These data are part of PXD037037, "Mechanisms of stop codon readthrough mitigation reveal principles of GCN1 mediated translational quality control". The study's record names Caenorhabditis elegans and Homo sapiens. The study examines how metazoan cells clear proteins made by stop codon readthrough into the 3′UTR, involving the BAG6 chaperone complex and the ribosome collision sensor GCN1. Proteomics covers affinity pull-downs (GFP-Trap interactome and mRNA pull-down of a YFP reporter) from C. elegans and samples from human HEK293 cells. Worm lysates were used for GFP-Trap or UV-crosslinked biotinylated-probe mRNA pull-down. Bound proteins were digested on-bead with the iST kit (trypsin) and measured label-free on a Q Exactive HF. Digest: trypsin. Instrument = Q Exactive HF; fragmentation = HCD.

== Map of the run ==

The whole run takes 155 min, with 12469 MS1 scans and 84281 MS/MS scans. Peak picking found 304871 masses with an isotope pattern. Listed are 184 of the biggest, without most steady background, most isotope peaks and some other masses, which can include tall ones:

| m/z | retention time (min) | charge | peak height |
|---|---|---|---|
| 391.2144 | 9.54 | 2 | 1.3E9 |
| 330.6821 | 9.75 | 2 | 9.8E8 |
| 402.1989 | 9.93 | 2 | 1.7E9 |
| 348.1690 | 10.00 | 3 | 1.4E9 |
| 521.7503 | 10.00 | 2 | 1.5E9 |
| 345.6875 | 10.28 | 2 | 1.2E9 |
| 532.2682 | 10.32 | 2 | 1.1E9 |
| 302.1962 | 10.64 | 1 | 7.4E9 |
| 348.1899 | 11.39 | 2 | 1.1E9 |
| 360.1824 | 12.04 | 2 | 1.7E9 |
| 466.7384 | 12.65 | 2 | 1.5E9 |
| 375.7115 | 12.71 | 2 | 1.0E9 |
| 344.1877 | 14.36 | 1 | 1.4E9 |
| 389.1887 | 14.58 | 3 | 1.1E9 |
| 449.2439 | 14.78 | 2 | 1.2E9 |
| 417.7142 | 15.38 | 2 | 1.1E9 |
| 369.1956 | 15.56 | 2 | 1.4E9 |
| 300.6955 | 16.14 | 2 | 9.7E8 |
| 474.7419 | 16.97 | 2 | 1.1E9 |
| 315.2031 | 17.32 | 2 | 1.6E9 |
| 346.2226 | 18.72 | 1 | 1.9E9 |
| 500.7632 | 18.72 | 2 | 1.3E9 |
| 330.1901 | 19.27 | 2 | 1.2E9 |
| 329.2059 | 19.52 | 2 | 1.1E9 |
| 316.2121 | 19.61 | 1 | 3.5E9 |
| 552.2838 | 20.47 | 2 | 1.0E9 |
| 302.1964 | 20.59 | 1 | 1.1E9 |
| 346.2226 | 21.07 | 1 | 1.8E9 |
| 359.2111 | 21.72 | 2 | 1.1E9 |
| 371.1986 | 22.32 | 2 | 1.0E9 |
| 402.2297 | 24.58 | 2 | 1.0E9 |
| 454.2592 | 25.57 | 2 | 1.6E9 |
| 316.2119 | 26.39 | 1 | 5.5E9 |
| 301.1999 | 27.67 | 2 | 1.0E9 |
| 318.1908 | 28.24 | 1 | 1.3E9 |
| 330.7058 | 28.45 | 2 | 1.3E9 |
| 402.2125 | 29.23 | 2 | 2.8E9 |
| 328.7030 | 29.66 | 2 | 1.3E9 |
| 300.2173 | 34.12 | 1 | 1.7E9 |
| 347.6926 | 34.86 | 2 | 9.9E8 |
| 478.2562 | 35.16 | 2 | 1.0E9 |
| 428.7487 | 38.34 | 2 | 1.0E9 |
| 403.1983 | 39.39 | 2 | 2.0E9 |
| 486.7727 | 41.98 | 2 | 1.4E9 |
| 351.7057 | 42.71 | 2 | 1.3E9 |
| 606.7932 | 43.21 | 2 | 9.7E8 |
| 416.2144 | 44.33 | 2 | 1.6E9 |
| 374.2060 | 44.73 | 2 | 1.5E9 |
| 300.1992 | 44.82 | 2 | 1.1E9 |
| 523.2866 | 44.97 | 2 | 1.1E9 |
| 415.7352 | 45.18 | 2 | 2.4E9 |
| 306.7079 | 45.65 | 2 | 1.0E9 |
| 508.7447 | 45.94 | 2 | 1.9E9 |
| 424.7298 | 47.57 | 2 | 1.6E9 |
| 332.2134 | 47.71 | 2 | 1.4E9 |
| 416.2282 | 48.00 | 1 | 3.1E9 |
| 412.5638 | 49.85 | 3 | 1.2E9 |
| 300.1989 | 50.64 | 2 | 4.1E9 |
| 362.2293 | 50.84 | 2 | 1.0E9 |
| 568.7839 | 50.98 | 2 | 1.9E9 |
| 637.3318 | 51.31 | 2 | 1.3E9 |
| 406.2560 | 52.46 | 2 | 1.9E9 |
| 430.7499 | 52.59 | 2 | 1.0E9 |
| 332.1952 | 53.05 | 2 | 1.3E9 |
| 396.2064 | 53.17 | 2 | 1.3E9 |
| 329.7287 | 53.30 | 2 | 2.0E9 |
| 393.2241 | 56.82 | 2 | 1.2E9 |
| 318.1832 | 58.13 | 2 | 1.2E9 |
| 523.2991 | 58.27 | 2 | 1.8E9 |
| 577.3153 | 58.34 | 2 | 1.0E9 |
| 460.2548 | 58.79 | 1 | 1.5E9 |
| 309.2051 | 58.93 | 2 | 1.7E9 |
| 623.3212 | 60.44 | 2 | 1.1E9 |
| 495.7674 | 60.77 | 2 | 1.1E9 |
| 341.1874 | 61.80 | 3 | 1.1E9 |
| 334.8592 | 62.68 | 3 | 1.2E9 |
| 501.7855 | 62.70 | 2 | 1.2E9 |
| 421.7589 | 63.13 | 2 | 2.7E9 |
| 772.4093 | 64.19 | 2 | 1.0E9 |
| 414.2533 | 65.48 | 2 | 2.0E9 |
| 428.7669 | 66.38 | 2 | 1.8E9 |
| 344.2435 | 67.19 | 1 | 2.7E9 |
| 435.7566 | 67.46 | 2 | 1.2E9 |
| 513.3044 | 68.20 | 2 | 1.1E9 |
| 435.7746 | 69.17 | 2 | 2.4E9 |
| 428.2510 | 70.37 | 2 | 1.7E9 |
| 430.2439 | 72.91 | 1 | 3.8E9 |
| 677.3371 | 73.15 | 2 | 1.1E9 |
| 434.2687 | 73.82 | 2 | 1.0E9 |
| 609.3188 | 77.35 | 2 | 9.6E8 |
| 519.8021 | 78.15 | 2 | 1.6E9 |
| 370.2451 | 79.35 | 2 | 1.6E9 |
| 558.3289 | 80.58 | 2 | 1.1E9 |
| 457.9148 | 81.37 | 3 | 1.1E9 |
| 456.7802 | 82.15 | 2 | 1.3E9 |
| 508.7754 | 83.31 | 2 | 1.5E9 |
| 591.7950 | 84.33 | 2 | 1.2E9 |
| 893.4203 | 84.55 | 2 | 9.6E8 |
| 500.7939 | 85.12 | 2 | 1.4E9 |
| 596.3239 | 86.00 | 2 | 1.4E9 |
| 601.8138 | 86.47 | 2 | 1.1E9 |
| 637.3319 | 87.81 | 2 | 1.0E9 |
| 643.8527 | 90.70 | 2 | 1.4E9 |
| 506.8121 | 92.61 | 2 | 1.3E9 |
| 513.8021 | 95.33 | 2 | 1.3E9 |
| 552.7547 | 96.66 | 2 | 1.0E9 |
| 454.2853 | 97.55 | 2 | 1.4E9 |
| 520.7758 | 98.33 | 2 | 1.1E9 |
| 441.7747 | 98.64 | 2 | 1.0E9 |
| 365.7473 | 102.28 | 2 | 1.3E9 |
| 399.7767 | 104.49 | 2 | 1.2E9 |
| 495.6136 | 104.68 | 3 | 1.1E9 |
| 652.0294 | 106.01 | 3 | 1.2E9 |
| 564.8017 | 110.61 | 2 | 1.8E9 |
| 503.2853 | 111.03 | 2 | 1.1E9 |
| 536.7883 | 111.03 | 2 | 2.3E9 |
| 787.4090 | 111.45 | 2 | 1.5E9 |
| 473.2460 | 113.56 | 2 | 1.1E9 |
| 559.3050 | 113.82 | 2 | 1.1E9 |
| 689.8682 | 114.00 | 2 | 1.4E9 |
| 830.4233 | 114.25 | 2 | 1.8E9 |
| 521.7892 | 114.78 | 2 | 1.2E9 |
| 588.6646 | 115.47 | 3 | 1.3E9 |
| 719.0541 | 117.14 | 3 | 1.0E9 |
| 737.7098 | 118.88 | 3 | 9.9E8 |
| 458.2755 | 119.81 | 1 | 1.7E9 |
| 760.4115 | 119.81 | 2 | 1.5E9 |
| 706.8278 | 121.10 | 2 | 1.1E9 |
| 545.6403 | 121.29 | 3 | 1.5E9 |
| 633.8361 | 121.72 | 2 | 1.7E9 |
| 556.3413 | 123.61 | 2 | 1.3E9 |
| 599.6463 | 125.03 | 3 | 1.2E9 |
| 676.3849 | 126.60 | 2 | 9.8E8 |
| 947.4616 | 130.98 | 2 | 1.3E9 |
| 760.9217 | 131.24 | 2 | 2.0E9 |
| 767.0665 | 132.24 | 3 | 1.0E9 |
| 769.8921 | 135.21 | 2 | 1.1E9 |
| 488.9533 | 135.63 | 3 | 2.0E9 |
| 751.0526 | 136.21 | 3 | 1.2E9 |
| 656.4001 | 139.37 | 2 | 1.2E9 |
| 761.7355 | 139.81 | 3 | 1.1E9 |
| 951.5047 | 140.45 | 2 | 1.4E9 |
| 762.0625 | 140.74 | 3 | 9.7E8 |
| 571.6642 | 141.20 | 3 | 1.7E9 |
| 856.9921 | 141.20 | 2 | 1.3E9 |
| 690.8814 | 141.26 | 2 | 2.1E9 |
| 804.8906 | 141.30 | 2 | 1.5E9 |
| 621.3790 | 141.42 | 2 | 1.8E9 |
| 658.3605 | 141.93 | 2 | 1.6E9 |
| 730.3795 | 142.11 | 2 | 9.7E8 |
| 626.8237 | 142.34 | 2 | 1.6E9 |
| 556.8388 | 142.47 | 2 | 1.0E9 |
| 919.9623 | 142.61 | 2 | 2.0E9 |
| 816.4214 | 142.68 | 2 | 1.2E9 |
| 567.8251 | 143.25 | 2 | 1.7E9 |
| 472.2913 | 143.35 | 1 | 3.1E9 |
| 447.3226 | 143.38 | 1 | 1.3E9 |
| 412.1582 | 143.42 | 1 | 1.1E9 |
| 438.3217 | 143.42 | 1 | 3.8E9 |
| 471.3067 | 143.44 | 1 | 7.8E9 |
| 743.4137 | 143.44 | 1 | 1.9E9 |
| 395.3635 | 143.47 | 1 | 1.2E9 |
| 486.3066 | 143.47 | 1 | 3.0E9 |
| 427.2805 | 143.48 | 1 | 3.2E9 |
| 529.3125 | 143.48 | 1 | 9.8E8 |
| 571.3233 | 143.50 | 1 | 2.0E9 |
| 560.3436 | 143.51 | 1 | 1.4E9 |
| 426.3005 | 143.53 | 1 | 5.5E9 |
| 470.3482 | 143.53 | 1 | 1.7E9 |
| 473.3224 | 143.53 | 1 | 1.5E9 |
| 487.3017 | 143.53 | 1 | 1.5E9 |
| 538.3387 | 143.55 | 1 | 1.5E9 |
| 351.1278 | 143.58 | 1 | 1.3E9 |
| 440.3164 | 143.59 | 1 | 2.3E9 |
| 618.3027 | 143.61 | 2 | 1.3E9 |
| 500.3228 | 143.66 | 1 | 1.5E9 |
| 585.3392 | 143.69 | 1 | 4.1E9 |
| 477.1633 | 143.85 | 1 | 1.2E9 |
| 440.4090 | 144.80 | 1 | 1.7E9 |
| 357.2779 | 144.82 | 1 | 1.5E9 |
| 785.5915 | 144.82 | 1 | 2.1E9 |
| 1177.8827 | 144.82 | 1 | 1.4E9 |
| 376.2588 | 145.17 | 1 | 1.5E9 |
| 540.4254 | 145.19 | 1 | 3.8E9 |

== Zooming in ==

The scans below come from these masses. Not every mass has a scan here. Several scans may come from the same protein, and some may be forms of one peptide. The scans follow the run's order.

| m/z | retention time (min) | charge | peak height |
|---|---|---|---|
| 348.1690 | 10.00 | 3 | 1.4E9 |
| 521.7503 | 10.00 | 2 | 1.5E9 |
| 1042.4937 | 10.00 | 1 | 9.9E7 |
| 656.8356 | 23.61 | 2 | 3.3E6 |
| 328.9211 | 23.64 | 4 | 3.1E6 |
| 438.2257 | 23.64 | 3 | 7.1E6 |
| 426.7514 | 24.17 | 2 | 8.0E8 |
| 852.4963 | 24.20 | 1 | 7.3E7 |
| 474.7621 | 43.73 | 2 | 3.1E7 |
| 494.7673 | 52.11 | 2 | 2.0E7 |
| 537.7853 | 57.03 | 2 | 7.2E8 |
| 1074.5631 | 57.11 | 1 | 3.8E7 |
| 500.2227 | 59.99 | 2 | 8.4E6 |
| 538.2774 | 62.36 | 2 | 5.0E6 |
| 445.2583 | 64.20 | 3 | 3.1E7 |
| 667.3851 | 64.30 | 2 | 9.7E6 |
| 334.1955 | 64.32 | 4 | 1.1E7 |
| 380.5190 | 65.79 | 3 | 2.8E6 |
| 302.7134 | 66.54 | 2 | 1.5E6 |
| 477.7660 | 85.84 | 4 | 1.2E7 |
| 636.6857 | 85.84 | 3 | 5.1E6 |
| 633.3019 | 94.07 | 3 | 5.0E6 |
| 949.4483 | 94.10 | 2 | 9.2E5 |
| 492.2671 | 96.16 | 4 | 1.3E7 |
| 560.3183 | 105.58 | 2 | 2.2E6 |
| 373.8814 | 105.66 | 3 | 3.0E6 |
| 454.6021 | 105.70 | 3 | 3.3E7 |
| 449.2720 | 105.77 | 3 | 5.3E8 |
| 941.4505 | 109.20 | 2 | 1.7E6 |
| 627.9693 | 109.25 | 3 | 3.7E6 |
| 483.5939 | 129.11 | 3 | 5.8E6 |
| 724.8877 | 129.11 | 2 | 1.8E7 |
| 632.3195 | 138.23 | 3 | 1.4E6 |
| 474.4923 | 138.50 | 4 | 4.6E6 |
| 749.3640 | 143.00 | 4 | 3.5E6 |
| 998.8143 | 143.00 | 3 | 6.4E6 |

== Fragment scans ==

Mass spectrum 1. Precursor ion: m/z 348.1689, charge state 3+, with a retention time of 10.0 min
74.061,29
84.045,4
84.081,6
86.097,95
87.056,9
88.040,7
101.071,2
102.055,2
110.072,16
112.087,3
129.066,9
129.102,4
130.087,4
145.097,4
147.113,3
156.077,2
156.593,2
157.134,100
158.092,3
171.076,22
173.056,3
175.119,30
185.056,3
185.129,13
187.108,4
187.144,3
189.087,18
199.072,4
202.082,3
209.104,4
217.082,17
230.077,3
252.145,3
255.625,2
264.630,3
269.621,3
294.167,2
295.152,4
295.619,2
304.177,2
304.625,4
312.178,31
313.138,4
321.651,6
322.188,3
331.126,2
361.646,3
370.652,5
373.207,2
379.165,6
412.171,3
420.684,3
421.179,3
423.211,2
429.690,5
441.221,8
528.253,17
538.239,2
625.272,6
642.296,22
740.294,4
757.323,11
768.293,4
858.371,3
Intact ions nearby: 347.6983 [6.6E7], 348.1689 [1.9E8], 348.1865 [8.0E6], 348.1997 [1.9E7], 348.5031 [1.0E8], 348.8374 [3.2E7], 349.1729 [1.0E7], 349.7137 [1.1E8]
Call: AITDNSEHR (0.99)
Source protein: Small ribosomal subunit protein uS10 (rps-20, Q8WQA8)
Annotation:
Imm-T	74.061
Imm-E-18	84.045
Imm-L/I	86.097
Imm-N	87.056
Imm-D	88.040
Imm-E	102.055
Imm-H	110.072
Imm-R-17	112.087
y2^2+	156.593
a2	157.134
y1-17	158.092
y1	175.119
b2	185.129
internal TD-28	189.087
internal TD-18	199.072
internal NS	202.082
internal TD	217.082
internal DN	230.077
y4-18^2+	255.625
y4^2+	264.630
y2-18	294.167
y2-17	295.152
y2	312.178
y5-17^2+	313.138
y5^2+	321.651
internal TDN	331.126
y6-17^2+	370.652
y6^2+	379.165
y7-18^2+	420.684
y7-17^2+	421.179
y3-18	423.211
y7^2+	429.690
y3	441.221
y4	528.253
y5-17	625.272
y5	642.296
y6-17	740.294
y6	757.323
y7	858.371

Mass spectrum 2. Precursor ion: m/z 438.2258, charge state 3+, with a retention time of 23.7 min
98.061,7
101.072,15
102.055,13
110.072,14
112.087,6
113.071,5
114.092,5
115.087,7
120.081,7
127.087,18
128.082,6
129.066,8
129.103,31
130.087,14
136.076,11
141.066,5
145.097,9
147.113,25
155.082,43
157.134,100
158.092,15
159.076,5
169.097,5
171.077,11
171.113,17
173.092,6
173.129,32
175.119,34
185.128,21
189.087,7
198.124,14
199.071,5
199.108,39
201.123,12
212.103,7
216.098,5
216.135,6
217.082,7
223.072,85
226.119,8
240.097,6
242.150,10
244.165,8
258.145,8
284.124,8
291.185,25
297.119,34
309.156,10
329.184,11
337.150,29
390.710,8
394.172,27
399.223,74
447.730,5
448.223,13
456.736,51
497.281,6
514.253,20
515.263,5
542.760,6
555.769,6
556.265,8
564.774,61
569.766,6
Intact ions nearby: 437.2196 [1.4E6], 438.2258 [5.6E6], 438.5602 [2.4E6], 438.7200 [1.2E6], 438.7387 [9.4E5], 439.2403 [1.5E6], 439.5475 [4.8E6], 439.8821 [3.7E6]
Relative to scan 1, the neutral mass is about 270.17 Da heavier. Shared peaks include scan 1's b2 and y1. Moved by the same mass, divided by the ion's charge: that scan's y5^2+ to 456.736 (y7^2+ here), y6^2+ to 514.253 (y8^2+ here), y7^2+ to 564.774 (y9^2+ here).
Call: AITDN(deam)SEHRIR (0.99)
Source protein: Small ribosomal subunit protein uS10 (rps-20, Q8WQA8)
Annotation:
Imm-E	102.055
Imm-H	110.072
Imm-R-17	112.087
a2	157.134
y1-17	158.092
y1	175.119
b2	185.128
internal TD-28	189.087
internal TD-18	199.071
internal TD	217.082
y4^2+	291.185
y6-17^2+	390.710
y6^2+	399.223
y7-18^2+	447.730
y7-17^2+	448.223
y7^2+	456.736
y8^2+	514.253
y9-18^2+	555.769
y9-17^2+	556.265
y9^2+	564.774

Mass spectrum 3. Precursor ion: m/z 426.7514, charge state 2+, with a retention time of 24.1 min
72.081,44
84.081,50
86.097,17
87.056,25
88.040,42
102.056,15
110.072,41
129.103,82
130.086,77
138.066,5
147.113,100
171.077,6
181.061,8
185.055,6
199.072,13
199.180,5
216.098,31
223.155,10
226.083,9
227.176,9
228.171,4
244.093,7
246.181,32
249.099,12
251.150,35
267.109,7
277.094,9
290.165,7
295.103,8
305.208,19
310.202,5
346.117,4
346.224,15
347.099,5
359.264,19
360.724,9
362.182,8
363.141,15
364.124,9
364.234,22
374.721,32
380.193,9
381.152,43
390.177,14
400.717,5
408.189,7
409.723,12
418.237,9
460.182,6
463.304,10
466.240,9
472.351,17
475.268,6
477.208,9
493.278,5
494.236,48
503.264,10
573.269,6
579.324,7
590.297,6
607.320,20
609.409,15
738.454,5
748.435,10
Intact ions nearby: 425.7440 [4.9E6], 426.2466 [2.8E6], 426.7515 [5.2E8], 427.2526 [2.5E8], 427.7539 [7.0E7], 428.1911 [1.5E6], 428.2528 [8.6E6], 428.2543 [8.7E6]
Call: NEHLIVK (0.99)
Source protein: Small ribosomal subunit protein uS10 (rps-20, Q8WQA8)
Annotation:
Imm-V	72.081
Imm-K-17	84.081
Imm-L/I	86.097
a1	87.056
Imm-E	102.056
Imm-H	110.072
y1-18	129.103
y1-17	130.086
y1	147.113
internal LI-28	199.180
a2	216.098
internal HL-28	223.155
b2-18	226.083
internal LI	227.176
y2-18	228.171
b2	244.093
y2	246.181
internal EH-18	249.099
internal HL	251.150
internal EH	267.109
y5^2+	305.208
y3	359.264
y6-18^2+	360.724
internal EHL-18	362.182
b3-18	363.141
b3-17	364.124
internal HLI	364.234
internal EHL	380.193
b3	381.152
p-17^2+	418.237
internal HLIV	463.304
a4	466.240
y4	472.351
b4-17	477.208
internal EHLI	493.278
b4	494.236
a5	579.324
b5-17	590.297
b5	607.320
y5	609.409
y6	738.454

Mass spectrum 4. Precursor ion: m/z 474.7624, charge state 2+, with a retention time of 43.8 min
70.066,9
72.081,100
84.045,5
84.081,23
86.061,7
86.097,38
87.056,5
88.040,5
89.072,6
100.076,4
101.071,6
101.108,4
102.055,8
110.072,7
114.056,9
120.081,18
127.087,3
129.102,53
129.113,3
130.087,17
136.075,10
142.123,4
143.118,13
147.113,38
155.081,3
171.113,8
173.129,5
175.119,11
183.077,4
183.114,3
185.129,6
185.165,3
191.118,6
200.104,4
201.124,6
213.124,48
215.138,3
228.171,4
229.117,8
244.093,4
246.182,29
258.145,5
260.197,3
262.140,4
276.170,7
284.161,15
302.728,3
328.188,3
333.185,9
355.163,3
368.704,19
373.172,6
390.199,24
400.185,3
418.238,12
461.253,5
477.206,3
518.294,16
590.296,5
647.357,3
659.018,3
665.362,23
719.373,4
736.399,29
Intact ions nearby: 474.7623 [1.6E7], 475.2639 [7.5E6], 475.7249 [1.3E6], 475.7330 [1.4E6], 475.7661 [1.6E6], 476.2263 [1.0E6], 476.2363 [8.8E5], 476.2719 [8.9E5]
Call: (ac)-AVAFKNEK (0.99)
Source protein: Small ribosomal subunit protein uS10 (rps-20, Q8WQA8)
Annotation:
Imm-V	72.081
Imm-E-18	84.045
Imm-K-17	84.081
a1	86.061
Imm-N	87.056
Imm-K	101.108
Imm-E	102.055
b1	114.056
Imm-F	120.081
y1-18	129.102
y1-17	130.087
internal VA-28	143.118
y1	147.113
internal VA	171.113
a2	185.129
b2	213.124
internal NE	244.093
y2-18	258.145
internal FK	276.170
b3	284.161
y5^2+	333.185
y6^2+	368.704
y3-17	373.172
y3	390.199
y7^2+	418.238
internal AFKN	461.253
y4	518.294
y5-18	647.357
y5	665.362
y6-17	719.373
y6	736.399

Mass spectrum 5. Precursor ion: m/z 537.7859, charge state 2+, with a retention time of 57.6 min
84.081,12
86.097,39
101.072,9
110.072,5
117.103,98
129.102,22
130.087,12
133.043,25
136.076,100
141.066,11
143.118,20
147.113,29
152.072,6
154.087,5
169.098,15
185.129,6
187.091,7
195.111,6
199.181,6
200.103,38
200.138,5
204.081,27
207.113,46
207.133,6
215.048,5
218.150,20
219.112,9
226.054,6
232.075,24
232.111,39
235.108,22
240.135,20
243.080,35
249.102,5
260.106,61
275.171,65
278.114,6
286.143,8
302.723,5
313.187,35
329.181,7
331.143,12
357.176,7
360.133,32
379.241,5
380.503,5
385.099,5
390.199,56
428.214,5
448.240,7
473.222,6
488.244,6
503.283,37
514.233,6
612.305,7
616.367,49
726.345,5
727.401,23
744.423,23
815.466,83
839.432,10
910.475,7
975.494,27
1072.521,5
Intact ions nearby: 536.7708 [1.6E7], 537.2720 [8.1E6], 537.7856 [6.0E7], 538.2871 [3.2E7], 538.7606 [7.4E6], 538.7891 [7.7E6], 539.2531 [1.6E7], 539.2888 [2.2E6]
Call: VC(cam)AQLIDGAK (0.99)
Source protein: Small ribosomal subunit protein uS10 (rps-20, Q8WQA8)
Annotation:
Imm-K-17	84.081
Imm-L/I	86.097
Imm-Q	101.072
y1-18	129.102
y1-17	130.087
Imm-C(cam)	133.043
y1	147.113
internal AQ	200.103
y2-18	200.138
internal C(cam)A-28	204.081
y2	218.150
internal C(cam)A	232.075
a2	232.111
b2	260.106
y3	275.171
internal IDG	286.143
internal AQL	313.187
b3	331.143
internal IDGA	357.176
internal C(cam)AQ	360.133
y4	390.199
internal C(cam)AQL	473.222
y5	503.283
y6	616.367
y7-17	727.401
y7	744.423
y8	815.466
y9	975.494

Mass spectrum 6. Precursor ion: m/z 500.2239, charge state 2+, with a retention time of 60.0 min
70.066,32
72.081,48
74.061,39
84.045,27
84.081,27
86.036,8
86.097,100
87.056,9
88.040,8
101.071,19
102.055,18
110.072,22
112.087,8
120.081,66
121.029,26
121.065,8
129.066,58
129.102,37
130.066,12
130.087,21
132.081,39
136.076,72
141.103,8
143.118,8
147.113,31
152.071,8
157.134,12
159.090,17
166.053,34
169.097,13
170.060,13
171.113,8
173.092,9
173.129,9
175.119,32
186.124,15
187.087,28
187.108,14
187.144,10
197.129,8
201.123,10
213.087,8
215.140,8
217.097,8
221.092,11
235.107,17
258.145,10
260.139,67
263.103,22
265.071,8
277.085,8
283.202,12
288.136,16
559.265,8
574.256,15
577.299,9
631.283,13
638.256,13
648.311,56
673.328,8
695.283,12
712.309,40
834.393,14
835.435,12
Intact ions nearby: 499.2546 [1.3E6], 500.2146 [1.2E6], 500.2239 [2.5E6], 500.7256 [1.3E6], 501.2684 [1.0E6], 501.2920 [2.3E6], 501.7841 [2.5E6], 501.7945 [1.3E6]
Call: TWDRFQM(ox) (0.30)
Source protein: Small ribosomal subunit protein uS10 (rps-20, Q8WQA8), if the peptide is right
Annotation:
a1	74.061
Imm-Q-17	84.045
Imm-D	88.040
Imm-Q	101.071
y1-64	102.055
Imm-R-17	112.087
Imm-F	120.081
Imm-W	159.090
y1	166.053
a2	260.139
y2-17	277.085
b2	288.136
b4	559.265
y5-64	648.311
y5-17	695.283
y5	712.309
b6	834.393

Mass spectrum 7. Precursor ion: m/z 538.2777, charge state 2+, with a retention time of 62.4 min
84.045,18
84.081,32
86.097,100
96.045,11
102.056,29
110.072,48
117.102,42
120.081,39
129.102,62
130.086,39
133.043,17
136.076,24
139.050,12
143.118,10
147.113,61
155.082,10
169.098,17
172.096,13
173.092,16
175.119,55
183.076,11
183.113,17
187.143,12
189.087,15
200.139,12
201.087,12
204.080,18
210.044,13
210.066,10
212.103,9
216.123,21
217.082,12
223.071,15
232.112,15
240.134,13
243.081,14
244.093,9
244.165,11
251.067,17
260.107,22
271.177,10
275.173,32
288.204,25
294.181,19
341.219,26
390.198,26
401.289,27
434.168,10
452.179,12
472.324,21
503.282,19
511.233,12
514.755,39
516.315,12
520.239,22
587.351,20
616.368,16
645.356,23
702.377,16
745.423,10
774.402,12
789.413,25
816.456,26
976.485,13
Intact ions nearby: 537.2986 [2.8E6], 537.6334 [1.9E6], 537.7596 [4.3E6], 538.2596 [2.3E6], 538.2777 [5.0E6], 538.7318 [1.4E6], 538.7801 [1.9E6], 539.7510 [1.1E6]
Compared with scan 5, this peptide measures about 0.98 Da heavier. The peaks in common include scan 5's b2, y1, y3, y4, y5 and y6. Moved by the same mass: that scan's y7 to 745.423, y8 to 816.456, y9 to 976.485.
Call: VC(cam)AQ(deam)LIDGAK (0.99)
Source protein: Small ribosomal subunit protein uS10 (rps-20, Q8WQA8)
Annotation:
Imm-K-17	84.081
Imm-L/I	86.097
y1-18	129.102
y1-17	130.086
Imm-C(cam)	133.043
y1	147.113
y2-18	200.139
a2	232.112
internal DGA	244.093
b2	260.107
y3	275.173
y4	390.198
y5	503.282
y6	616.368
y7	745.423
y8	816.456
y9	976.485

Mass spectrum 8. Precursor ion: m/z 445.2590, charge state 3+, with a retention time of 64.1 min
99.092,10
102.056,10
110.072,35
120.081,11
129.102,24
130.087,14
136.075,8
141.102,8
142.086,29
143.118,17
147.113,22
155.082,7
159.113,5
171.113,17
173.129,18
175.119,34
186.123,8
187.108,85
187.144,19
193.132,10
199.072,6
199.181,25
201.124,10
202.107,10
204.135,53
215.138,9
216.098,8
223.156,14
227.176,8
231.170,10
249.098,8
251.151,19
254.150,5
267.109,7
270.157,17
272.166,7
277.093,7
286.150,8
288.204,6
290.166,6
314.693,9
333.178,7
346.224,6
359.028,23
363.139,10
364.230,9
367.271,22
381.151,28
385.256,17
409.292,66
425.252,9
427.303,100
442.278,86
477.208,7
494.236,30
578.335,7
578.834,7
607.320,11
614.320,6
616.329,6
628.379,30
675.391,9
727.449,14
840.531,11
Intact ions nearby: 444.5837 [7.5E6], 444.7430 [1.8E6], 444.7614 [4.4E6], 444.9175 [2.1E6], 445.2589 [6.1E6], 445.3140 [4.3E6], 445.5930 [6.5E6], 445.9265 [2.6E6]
Against scan 3, the neutral mass is about 481.27 Da heavier. Shared peaks include that scan's b3, b4 and b5. Moved by the same mass: that scan's y1 to 628.379 (y5 here), y2 to 727.449 (y6 here), y3 to 840.531 (y7 here).
Call: NEHLIVK(cm)GPIR (0.75)
Source protein: Small ribosomal subunit protein uS10 (rps-20, Q8WQA8), if the peptide is right
Annotation:
Imm-E	102.056
Imm-H	110.072
y1	175.119
y3^2+	193.132
a2	216.098
y2	288.204
y5^2+	314.693
b3-18	363.139
y6^2+	364.230
b3	381.151
y3	385.256
y4-17	425.252
y4	442.278
b4-17	477.208
b4	494.236
b5	607.320
y5	628.379
y6	727.449
y7	840.531

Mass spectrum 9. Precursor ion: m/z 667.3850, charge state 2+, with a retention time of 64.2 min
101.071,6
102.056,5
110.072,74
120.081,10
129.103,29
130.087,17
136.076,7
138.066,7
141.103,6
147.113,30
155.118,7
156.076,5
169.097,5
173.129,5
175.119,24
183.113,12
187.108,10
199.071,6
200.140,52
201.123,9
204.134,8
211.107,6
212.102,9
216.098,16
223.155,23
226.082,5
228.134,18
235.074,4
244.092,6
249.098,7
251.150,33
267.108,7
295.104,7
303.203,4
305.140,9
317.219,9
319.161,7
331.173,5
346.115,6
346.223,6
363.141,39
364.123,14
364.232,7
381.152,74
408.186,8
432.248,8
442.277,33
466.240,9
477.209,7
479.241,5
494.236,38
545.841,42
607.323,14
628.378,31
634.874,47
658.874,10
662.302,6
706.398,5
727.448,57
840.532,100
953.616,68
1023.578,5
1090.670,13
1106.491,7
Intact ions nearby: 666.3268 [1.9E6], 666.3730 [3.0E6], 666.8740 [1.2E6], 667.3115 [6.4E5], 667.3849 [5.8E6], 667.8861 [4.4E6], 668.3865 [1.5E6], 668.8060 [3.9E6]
Against scan 3, this peptide measures about 481.27 Da heavier. Shared peaks include that scan's b2, b3, b4 and b5. Shifted by that mass: scan 3's y1 to 628.378 (y5 here), y2 to 727.448 (y6 here), y3 to 840.532 (y7 here), y4 to 953.616 (y8 here), y5 to 1090.670 (y9 here).
Call: NEHLIVK(cm)GPIR (0.75)
Source protein: Small ribosomal subunit protein uS10 (rps-20, Q8WQA8), if the peptide is right
Annotation:
Imm-E	102.056
Imm-H	110.072
y1	175.119
a2	216.098
internal HL-28	223.155
b2-18	226.082
b2	244.092
internal EH-18	249.098
internal HL	251.150
internal EH	267.108
b3-18	363.141
b3-17	364.123
y6^2+	364.232
b3	381.152
y4	442.277
a4	466.240
b4-17	477.209
b4	494.236
y9^2+	545.841
b5	607.323
y5	628.378
p-17^2+	658.874
y6	727.448
y7	840.532
y8	953.616
y9	1090.670

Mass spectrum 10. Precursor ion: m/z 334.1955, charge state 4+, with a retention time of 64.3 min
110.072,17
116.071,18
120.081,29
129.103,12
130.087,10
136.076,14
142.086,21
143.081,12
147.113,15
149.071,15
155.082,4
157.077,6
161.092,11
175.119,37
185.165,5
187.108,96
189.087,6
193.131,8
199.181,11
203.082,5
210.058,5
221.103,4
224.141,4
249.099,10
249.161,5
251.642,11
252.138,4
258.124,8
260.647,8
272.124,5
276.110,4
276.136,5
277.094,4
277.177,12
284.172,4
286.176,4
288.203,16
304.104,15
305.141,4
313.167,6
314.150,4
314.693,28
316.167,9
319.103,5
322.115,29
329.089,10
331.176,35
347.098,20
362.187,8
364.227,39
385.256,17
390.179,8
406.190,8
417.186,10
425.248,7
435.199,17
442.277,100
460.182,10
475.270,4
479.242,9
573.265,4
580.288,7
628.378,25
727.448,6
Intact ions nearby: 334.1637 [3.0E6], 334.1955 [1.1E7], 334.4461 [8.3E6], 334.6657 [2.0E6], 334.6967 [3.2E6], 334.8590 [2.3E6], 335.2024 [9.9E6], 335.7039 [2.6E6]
Call: NEHLIVK(cm)GPIR (0.75)
Source protein: Small ribosomal subunit protein uS10 (rps-20, Q8WQA8), if the peptide is right
Annotation:
Imm-H	110.072
y1	175.119
y3^2+	193.131
y2	288.203
y5^2+	314.693
y6^2+	364.227
y3	385.256
y4-17	425.248
y4	442.277
y5	628.378
y6	727.448

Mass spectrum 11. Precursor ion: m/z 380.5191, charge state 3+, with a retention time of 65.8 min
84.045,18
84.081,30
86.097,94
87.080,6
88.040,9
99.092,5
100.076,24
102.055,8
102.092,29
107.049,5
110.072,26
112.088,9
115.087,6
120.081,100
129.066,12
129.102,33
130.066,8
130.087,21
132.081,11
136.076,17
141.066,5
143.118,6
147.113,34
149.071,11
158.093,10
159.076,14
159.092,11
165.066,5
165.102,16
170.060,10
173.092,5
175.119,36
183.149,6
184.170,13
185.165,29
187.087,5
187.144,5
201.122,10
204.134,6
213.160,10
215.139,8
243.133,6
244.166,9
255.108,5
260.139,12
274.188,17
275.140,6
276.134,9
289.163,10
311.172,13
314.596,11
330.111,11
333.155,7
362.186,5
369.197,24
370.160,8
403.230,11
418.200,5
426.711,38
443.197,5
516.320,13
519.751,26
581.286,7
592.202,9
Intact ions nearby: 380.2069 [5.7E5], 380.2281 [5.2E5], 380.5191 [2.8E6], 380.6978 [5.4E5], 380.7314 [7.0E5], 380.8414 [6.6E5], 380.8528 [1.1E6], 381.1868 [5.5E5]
Call: TWDRFQMR (0.99)
Source protein: Small ribosomal subunit protein uS10 (rps-20, Q8WQA8)
Annotation:
Imm-Q-17	84.045
Imm-D	88.040
Imm-R-17	112.088
Imm-F	120.081
y1-17	158.093
Imm-W	159.092
y1	175.119
a2	260.139
y5^2+	369.197
y6-17^2+	418.200
y6^2+	426.711
y7^2+	519.751
y4	581.286

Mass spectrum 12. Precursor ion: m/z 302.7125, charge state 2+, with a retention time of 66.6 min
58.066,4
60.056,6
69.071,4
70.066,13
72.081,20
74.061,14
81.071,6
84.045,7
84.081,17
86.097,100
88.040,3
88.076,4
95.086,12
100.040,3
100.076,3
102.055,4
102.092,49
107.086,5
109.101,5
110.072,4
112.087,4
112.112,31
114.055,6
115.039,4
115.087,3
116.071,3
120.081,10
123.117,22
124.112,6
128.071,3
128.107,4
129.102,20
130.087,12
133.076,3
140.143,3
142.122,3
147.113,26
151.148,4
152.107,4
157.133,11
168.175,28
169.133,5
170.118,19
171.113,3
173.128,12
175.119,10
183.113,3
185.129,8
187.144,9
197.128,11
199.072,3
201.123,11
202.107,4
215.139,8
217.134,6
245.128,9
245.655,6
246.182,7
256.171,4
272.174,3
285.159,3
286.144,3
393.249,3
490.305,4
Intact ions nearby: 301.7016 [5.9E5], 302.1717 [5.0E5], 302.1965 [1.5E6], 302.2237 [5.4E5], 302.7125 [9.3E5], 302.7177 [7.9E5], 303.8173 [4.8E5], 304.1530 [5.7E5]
Call: unassigned

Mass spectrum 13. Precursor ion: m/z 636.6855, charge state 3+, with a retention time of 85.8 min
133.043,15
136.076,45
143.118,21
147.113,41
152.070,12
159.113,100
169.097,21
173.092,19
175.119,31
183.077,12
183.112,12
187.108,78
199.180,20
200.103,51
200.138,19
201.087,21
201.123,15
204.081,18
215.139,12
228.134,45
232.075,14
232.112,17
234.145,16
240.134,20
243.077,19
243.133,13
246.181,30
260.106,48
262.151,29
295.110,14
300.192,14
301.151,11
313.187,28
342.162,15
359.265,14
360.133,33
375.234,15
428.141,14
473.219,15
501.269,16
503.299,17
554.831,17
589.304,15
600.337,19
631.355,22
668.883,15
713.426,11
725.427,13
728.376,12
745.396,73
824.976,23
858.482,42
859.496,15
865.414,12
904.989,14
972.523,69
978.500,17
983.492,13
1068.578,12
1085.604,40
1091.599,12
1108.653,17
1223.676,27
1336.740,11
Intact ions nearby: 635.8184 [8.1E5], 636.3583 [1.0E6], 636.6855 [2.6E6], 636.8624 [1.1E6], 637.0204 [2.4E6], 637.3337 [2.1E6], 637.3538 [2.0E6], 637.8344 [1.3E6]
Compared with scan 5, this peptide measures about 833.48 Da heavier. Shared peaks include scan 5's b2 and y1. Shifted by that mass: that scan's y3 to 1108.653 (y10 here), y4 to 1223.676 (y11 here).
Call: VC(cam)AQLIDGAKNEHLIVK (0.99)
Source protein: Small ribosomal subunit protein uS10 (rps-20, Q8WQA8)
Annotation:
Imm-C(cam)	133.043
y1	147.113
a2	232.112
y2	246.181
b2	260.106
y3	359.265
y10^2+	554.831
y12^2+	668.883
y13^2+	725.427
y15^2+	824.976
y16^2+	904.989
y10	1108.653
y11	1223.676

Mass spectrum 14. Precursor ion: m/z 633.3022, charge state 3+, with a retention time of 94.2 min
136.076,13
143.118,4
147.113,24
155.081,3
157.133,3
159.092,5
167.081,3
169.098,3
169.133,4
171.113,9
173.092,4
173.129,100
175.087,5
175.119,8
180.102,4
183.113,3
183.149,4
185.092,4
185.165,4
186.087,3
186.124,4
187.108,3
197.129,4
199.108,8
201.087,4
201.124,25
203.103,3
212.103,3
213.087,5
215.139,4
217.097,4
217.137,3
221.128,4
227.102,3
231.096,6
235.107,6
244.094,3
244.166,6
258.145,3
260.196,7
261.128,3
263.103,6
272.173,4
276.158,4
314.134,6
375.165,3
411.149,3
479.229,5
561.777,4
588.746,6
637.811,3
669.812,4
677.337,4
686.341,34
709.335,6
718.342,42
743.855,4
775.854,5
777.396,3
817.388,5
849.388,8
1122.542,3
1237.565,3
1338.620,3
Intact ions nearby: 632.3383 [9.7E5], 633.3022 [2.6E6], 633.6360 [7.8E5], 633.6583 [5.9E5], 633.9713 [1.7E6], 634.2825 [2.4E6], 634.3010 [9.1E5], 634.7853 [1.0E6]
Call: SIFDPTDEEARTEM(ox)LK (0.99)
Source protein: Hydroxyacid-oxoacid transhydrogenase, mitochondrial (hphd-1, Q9U2M4)
Annotation:
y1	147.113
internal PT-28	171.113
internal EA-28	173.092
a2	173.129
b2-18	183.113
internal DP-28	185.092
internal PT	199.108
internal EA	201.087
b2	201.124
internal TE-28	203.103
internal DP	213.087
internal TE	231.096
internal FD-28	235.107
y2	260.196
internal M(ox)L	261.128
internal FD	263.103
internal DPT	314.134
y9^2+	561.777
y11-64^2+	637.811
y11^2+	669.812
y12-64^2+	686.341
y12-18^2+	709.335
y12^2+	718.342
y13-64^2+	743.855
y13^2+	775.854
y14-64^2+	817.388
y14^2+	849.388
y9	1122.542
y10	1237.565
y11	1338.620

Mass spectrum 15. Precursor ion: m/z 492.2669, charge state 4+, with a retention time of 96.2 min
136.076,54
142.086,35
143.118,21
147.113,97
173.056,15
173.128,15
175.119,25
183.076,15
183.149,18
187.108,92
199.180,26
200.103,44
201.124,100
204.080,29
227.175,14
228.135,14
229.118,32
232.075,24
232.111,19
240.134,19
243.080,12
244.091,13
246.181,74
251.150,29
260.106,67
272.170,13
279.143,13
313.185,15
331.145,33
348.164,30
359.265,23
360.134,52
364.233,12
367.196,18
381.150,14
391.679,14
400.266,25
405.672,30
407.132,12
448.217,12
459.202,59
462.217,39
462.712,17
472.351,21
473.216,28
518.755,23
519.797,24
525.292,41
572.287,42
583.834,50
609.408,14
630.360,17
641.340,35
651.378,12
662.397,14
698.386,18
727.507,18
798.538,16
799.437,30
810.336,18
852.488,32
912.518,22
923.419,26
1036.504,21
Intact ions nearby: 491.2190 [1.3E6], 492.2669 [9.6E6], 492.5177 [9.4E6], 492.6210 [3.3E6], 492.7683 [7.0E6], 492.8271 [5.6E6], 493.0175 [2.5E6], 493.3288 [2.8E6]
Compared with scan 13, the neutral mass is about 58.00 Da heavier. Shared peaks include that scan's b2, y1, y2 and y3. Shifted by that mass, divided by the ion's charge: scan 13's y10^2+ to 583.834.
Call: VC(cam)AQLIDGAK(cm)NEHLIVK (0.75)
Source protein: Small ribosomal subunit protein uS10 (rps-20, Q8WQA8), if the peptide is right
Annotation:
y1	147.113
a2	232.111
internal DGA	244.091
y2	246.181
b2	260.106
internal AQL	313.185
b3	331.145
y3	359.265
internal C(cam)AQ	360.134
internal HLI	364.233
internal NEH	381.150
b4	459.202
y4	472.351
internal C(cam)AQL	473.216
y8^2+	519.797
b5	572.287
y10^2+	583.834
y5	609.408
y11^2+	641.340
y7	852.488

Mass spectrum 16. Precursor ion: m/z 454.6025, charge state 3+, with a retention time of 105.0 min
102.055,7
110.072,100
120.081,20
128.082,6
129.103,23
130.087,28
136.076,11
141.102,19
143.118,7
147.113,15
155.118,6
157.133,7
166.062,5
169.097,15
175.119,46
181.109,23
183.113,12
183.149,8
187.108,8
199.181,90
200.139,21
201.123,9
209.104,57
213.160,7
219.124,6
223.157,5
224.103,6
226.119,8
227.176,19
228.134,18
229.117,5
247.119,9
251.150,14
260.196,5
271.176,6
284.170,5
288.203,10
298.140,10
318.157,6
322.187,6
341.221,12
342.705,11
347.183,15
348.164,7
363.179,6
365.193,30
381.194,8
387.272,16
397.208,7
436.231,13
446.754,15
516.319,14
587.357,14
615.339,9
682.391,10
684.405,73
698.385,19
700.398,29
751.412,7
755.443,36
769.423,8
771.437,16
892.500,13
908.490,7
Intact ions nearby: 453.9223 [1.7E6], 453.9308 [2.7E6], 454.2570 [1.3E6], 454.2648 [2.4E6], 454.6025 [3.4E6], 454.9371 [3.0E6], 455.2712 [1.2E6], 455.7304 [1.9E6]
Call: no confident match

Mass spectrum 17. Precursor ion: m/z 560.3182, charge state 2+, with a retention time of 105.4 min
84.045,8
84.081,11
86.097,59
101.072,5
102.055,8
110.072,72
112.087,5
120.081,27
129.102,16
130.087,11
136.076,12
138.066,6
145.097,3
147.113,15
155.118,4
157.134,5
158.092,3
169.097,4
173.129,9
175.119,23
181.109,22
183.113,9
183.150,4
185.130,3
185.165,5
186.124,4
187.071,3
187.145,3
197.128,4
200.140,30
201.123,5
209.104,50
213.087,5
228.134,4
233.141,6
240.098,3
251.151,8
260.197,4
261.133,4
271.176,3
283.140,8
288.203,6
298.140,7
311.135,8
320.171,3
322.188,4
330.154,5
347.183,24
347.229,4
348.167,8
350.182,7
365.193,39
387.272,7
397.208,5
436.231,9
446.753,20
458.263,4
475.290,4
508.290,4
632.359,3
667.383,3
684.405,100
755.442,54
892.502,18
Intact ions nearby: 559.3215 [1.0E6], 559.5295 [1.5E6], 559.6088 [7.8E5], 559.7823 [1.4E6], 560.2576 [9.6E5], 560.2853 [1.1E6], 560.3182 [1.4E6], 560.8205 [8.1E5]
Call: NLHAPAEVLR (0.99)
Source protein: Small ribosomal subunit protein uS10 (rps-20, Q8WQA8)
Annotation:
Imm-E-18	84.045
Imm-L/I	86.097
Imm-E	102.055
Imm-H	110.072
Imm-R-17	112.087
y1-17	158.092
internal AP	169.097
y1	175.119
internal HA-28	181.109
a2	200.140
internal HA	209.104
b2	228.134
internal LH	251.151
y2-17	271.176
y2	288.203
internal PAE	298.140
internal LHA	322.188
b3-18	347.183
b3-17	348.167
b3	365.193
y3	387.272
internal PAEV	397.208
b4	436.231
y8^2+	446.753
y6-17	667.383
y6	684.405
y7	755.442
y8	892.502

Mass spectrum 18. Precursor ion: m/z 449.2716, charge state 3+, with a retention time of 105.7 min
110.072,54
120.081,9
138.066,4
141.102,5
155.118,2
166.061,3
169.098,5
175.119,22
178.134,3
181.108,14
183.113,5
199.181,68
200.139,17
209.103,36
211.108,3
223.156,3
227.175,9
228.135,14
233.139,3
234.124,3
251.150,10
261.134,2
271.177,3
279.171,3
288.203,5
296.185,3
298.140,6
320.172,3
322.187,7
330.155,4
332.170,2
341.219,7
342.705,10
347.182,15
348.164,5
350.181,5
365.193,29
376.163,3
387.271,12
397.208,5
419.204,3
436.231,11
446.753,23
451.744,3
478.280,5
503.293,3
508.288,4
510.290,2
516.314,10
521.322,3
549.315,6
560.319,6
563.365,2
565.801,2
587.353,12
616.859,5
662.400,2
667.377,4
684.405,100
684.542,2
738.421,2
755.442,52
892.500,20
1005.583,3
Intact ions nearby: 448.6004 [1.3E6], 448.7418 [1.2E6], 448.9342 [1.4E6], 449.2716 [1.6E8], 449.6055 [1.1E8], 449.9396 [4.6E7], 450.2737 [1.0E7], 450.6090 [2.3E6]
Against scan 17, the neutral mass is about 226.17 Da heavier. Shared peaks include that scan's y1, y2, y3, y6, y7, y8 and y8^2+. Moved by the same mass: scan 17's b4 to 662.400 (b6 here).
Call: LINLHAPAEVLR (0.99)
Source protein: Small ribosomal subunit protein uS10 (rps-20, Q8WQA8)
Annotation:
Imm-H	110.072
internal AP-28	141.102
internal AP	169.098
y1	175.119
internal HA-28	181.108
a2	199.181
internal IN-28	200.139
internal HA	209.103
internal LH-28	223.156
b2	227.175
internal IN	228.135
internal LH	251.150
y2-17	271.177
y2	288.203
b5^2+	296.185
internal PAE	298.140
internal LHA	322.187
b3	341.219
y6^2+	342.705
internal NLH	365.193
y3	387.271
internal PAEV	397.208
internal NLHA	436.231
y8^2+	446.753
internal INLH	478.280
y9^2+	503.293
internal PAEVL	510.290
y4	516.314
y10^2+	560.319
y5	587.353
y11^2+	616.859
b6	662.400
y6-17	667.377
y6	684.405
y7-17	738.421
y7	755.442
y8	892.500
y9	1005.583

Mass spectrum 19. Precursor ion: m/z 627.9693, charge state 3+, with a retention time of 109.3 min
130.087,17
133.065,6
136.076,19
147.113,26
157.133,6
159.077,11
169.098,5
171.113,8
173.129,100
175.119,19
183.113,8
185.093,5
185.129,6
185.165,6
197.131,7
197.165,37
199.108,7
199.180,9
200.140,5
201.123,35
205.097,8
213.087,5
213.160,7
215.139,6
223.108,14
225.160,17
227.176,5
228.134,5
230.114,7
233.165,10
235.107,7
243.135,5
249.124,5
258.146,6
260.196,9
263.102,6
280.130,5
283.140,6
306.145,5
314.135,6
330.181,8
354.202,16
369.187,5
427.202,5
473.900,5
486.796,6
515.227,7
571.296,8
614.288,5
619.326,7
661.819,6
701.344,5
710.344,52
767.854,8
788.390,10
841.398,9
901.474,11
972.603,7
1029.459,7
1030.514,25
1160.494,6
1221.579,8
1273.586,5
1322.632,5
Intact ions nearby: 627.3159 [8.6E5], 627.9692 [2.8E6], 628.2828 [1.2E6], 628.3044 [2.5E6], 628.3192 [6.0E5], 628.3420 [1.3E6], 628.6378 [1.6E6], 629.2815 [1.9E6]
Relative to scan 14, this peptide measures about 16.00 Da lighter. Recurring here: scan 14's b2, y1 and y2. Moved by the same mass, divided by the ion's charge: that scan's y10 to 1221.579, y11 to 1322.632, y11^2+ to 661.819, y12^2+ to 710.344, y13^2+ to 767.854.
Call: SIFDPTDEEARTEMLK (0.90)
Source protein: Hydroxyacid-oxoacid transhydrogenase, mitochondrial (hphd-1, Q9U2M4)
Annotation:
y1-17	130.087
y1	147.113
internal PT-28	171.113
a2	173.129
b2-18	183.113
internal DP-28	185.093
internal PT	199.108
b2	201.123
internal DP	213.087
internal FD-28	235.107
y2	260.196
internal FD	263.102
internal DPT	314.135
b3-18	330.181
y11^2+	661.819
y12-18^2+	701.344
y12^2+	710.344
y13^2+	767.854
y14^2+	841.398
y10	1221.579
y11	1322.632

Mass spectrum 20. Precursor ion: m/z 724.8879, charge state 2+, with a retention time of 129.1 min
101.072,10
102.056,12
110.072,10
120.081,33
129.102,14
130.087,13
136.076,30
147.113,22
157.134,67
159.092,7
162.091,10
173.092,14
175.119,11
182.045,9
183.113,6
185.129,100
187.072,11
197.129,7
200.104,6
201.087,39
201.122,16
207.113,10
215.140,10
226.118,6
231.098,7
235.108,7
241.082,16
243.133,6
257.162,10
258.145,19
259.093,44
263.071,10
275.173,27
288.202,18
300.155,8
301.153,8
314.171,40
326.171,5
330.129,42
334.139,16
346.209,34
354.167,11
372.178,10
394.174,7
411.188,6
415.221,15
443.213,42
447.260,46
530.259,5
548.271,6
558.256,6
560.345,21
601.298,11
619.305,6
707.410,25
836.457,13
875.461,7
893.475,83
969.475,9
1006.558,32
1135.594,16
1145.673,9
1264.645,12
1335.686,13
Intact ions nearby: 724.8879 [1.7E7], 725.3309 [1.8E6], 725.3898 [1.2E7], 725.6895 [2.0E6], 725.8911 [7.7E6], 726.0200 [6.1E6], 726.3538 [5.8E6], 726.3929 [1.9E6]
Call: IAEEIGEFLTAQK (0.99)
Source protein: Laminin subunit beta-1 (lam-1, O44565)
Annotation:
Imm-Q	101.072
Imm-E	102.056
Imm-F	120.081
y1-18	129.102
y1-17	130.087
y1	147.113
a2	157.134
internal TA	173.092
b2	185.129
internal GE	187.072
internal LT-18	197.129
internal AQ	200.104
internal AE	201.087
internal LT	215.140
internal EE-28	231.098
internal EE-18	241.082
internal EI	243.133
y2-18	257.162
y2-17	258.145
internal EE	259.093
y2	275.173
internal EIG	300.155
internal TAQ	301.153
b3	314.171
internal AEE	330.129
internal GEF	334.139
y3	346.209
internal EEI-18	354.167
internal EEI	372.178
a4	415.221
b4	443.213
y4	447.260
y5	560.345
y6	707.410
y7	836.457
y8-18	875.461
y8	893.475
y9	1006.558
y10	1135.594
y11	1264.645
y12	1335.686

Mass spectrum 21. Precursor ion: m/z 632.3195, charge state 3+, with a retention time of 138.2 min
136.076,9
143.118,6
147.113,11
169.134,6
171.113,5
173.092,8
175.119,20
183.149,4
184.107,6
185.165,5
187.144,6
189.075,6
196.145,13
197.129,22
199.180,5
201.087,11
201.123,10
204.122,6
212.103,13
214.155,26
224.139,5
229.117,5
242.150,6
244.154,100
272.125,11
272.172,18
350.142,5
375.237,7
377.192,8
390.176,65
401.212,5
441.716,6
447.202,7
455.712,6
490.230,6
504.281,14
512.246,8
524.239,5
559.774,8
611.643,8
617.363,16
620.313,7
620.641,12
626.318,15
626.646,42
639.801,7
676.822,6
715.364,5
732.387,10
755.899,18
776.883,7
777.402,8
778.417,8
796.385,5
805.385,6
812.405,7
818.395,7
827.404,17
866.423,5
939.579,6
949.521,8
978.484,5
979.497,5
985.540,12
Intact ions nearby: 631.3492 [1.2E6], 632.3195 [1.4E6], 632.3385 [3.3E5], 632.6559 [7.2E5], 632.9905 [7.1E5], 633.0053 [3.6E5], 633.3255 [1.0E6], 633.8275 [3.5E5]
Call: QITSISIEPGVDIEVTR with a calcium ion in place of two protons (+37.947 Da); the site is not settled (0.90)
Source protein: Small ribosomal subunit protein uS10 (rps-20, Q8WQA8)
Annotation:
y1	175.119
a2	214.155
b2-18	224.139
b2	242.150
internal GVD	272.125
y3	375.237
y4	504.281
y5	617.363
p-18^3+	626.318
p-17^3+	626.646
y12^2+	676.822
y6-17	715.364
y6	732.387
y14^2+	776.883
y15-18^2+	818.395
y15^2+	827.404
y9	985.540

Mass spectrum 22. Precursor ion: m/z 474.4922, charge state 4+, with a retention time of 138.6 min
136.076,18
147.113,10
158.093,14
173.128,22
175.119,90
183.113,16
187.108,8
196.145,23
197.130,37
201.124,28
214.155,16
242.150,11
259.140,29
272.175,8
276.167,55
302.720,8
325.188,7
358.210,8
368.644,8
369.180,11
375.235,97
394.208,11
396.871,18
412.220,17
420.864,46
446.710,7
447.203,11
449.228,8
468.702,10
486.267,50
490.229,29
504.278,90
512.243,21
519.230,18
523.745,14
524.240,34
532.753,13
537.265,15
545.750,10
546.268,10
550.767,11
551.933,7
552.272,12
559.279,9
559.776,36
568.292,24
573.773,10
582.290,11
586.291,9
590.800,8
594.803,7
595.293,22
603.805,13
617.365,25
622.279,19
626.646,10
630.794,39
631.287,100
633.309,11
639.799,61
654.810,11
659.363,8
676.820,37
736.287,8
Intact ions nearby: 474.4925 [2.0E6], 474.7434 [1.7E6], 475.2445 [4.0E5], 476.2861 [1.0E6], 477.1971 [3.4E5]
The same neutral mass as scan 21, in a different charge state and at about the same time. The peaks in common include that scan's b2, y1, y3, y4, y5 and y12^2+.
Call: QITSISIEPGVDIEVTR with a calcium ion in place of two protons (+37.947 Da) (unlocalised) (0.90)
Source protein: Small ribosomal subunit protein uS10 (rps-20, Q8WQA8)
Annotation:
y1-17	158.093
y1	175.119
a2	214.155
b2	242.150
y2-17	259.140
y2	276.167
b3-18	325.188
y3-17	358.210
internal PGVD	369.180
y3	375.235
b4-18	412.220
y4-18	486.267
y4	504.278
y5	617.365
y11^2+	633.309
y12^2+	676.820

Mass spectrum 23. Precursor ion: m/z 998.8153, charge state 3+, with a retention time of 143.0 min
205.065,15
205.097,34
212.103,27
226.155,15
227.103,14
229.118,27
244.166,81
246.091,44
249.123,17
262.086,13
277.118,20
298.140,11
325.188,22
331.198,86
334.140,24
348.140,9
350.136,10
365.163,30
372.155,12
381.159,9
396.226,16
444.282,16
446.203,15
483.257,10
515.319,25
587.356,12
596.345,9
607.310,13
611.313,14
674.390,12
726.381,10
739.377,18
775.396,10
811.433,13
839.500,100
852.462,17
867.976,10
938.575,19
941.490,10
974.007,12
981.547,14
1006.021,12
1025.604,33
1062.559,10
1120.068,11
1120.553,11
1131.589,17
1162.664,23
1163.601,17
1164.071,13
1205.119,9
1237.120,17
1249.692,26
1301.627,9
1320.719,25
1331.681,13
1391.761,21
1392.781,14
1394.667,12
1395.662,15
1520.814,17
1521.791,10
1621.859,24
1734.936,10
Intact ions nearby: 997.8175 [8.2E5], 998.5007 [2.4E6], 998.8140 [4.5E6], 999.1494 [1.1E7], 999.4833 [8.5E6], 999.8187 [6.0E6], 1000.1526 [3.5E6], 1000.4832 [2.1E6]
Call: GMGFEFSDIEM(ox)LTEAASHSVPNIAISPK (0.99)
Source protein: Hydroxyacid-oxoacid transhydrogenase, mitochondrial (hphd-1, Q9U2M4)
Annotation:
internal GF	205.097
internal PN	212.103
y2-18	226.155
internal DI	229.118
y2	244.166
b3	246.091
internal FE-28	249.123
internal FE	277.118
internal PNI	325.188
y3	331.198
internal GFE	334.140
internal FSD	350.136
internal PNIA	396.226
y4	444.282
y5	515.319
internal PNIAIS	596.345
y16^2+	811.433
y8	839.500
y17^2+	867.976
y9	938.575
y18^2+	941.490
y19^2+	1006.021
y10	1025.604
y20^2+	1062.559
y21^2+	1120.068
y11	1162.664
y23-64^2+	1205.119
y23^2+	1237.120
y12	1249.692
y24^2+	1301.627
y13	1320.719
y14	1391.761
y26-18^2+	1394.667
y15	1520.814
y16	1621.859
y17	1734.936

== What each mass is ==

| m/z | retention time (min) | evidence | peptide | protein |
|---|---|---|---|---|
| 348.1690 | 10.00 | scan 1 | AITDNSEHR | rps-20 |
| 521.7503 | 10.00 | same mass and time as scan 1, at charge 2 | AITDNSEHR | rps-20 |
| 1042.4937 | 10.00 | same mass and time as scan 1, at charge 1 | AITDNSEHR | rps-20 |
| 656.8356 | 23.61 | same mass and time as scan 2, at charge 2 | AITDN(deam)SEHRIR | rps-20 |
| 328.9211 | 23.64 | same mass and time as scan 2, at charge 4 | AITDN(deam)SEHRIR | rps-20 |
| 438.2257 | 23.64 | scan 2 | AITDN(deam)SEHRIR | rps-20 |
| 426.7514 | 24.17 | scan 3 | NEHLIVK | rps-20 |
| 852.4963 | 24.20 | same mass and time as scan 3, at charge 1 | NEHLIVK | rps-20 |
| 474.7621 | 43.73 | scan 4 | (ac)-AVAFKNEK | rps-20 |
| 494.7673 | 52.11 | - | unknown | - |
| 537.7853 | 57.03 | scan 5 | VC(cam)AQLIDGAK | rps-20 |
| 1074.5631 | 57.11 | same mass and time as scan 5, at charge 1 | VC(cam)AQLIDGAK | rps-20 |
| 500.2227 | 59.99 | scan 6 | TWDRFQM(ox) (only a guess) | rps-20, if the peptide is right |
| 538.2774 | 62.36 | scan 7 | VC(cam)AQ(deam)LIDGAK | rps-20 |
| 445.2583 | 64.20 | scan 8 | NEHLIVK(cm)GPIR (uncertain) | rps-20, if the peptide is right |
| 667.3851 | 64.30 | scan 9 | NEHLIVK(cm)GPIR (uncertain) | rps-20, if the peptide is right |
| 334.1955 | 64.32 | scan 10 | NEHLIVK(cm)GPIR (uncertain) | rps-20, if the peptide is right |
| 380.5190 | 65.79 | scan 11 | TWDRFQMR | rps-20 |
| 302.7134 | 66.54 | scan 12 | unknown | - |
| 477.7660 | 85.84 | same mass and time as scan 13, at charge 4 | VC(cam)AQLIDGAKNEHLIVK | rps-20 |
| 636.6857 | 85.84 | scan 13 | VC(cam)AQLIDGAKNEHLIVK | rps-20 |
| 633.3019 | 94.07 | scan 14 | SIFDPTDEEARTEM(ox)LK | hphd-1 |
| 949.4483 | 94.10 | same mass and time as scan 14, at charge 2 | SIFDPTDEEARTEM(ox)LK | hphd-1 |
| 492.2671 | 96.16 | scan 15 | VC(cam)AQLIDGAK(cm)NEHLIVK (uncertain) | rps-20, if the peptide is right |
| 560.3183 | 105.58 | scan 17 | NLHAPAEVLR | rps-20 |
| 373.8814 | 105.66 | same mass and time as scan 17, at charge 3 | NLHAPAEVLR | rps-20 |
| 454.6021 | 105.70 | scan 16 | unknown | - |
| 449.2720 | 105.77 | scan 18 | LINLHAPAEVLR | rps-20 |
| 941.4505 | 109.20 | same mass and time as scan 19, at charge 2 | SIFDPTDEEARTEMLK | hphd-1 |
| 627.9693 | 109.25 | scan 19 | SIFDPTDEEARTEMLK | hphd-1 |
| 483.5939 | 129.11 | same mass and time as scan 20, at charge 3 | IAEEIGEFLTAQK | lam-1 |
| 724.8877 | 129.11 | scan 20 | IAEEIGEFLTAQK | lam-1 |
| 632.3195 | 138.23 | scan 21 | QITSISIEPGVDIEVTR and a calcium ion in place of two protons (+37.947 Da), position not fixed by the fragments | rps-20 |
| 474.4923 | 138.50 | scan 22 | QITSISIEPGVDIEVTR and a calcium ion in place of two protons (+37.947 Da), position not fixed by the fragments | rps-20 |
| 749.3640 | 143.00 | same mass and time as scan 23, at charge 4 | GMGFEFSDIEM(ox)LTEAASHSVPNIAISPK | hphd-1 |
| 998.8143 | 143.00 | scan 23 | GMGFEFSDIEM(ox)LTEAASHSVPNIAISPK | hphd-1 |

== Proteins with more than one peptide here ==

- Scans 1, 2, 3, 4, 5, 7, 11, 13, 17, 18, 21 and 22: 10 peptides of Small ribosomal subunit protein uS10 (rps-20, Q8WQA8). These scans cover residues 2-20, 34-50, 75-82 and 87-115 of its 117 residues. Scans 6, 8, 9, 10 and 15 may belong here too.
- Scans 14, 19 and 23: 2 peptides of Hydroxyacid-oxoacid transhydrogenase, mitochondrial (hphd-1, Q9U2M4). These scans cover residues 294-309 and 420-447 of its 465 residues.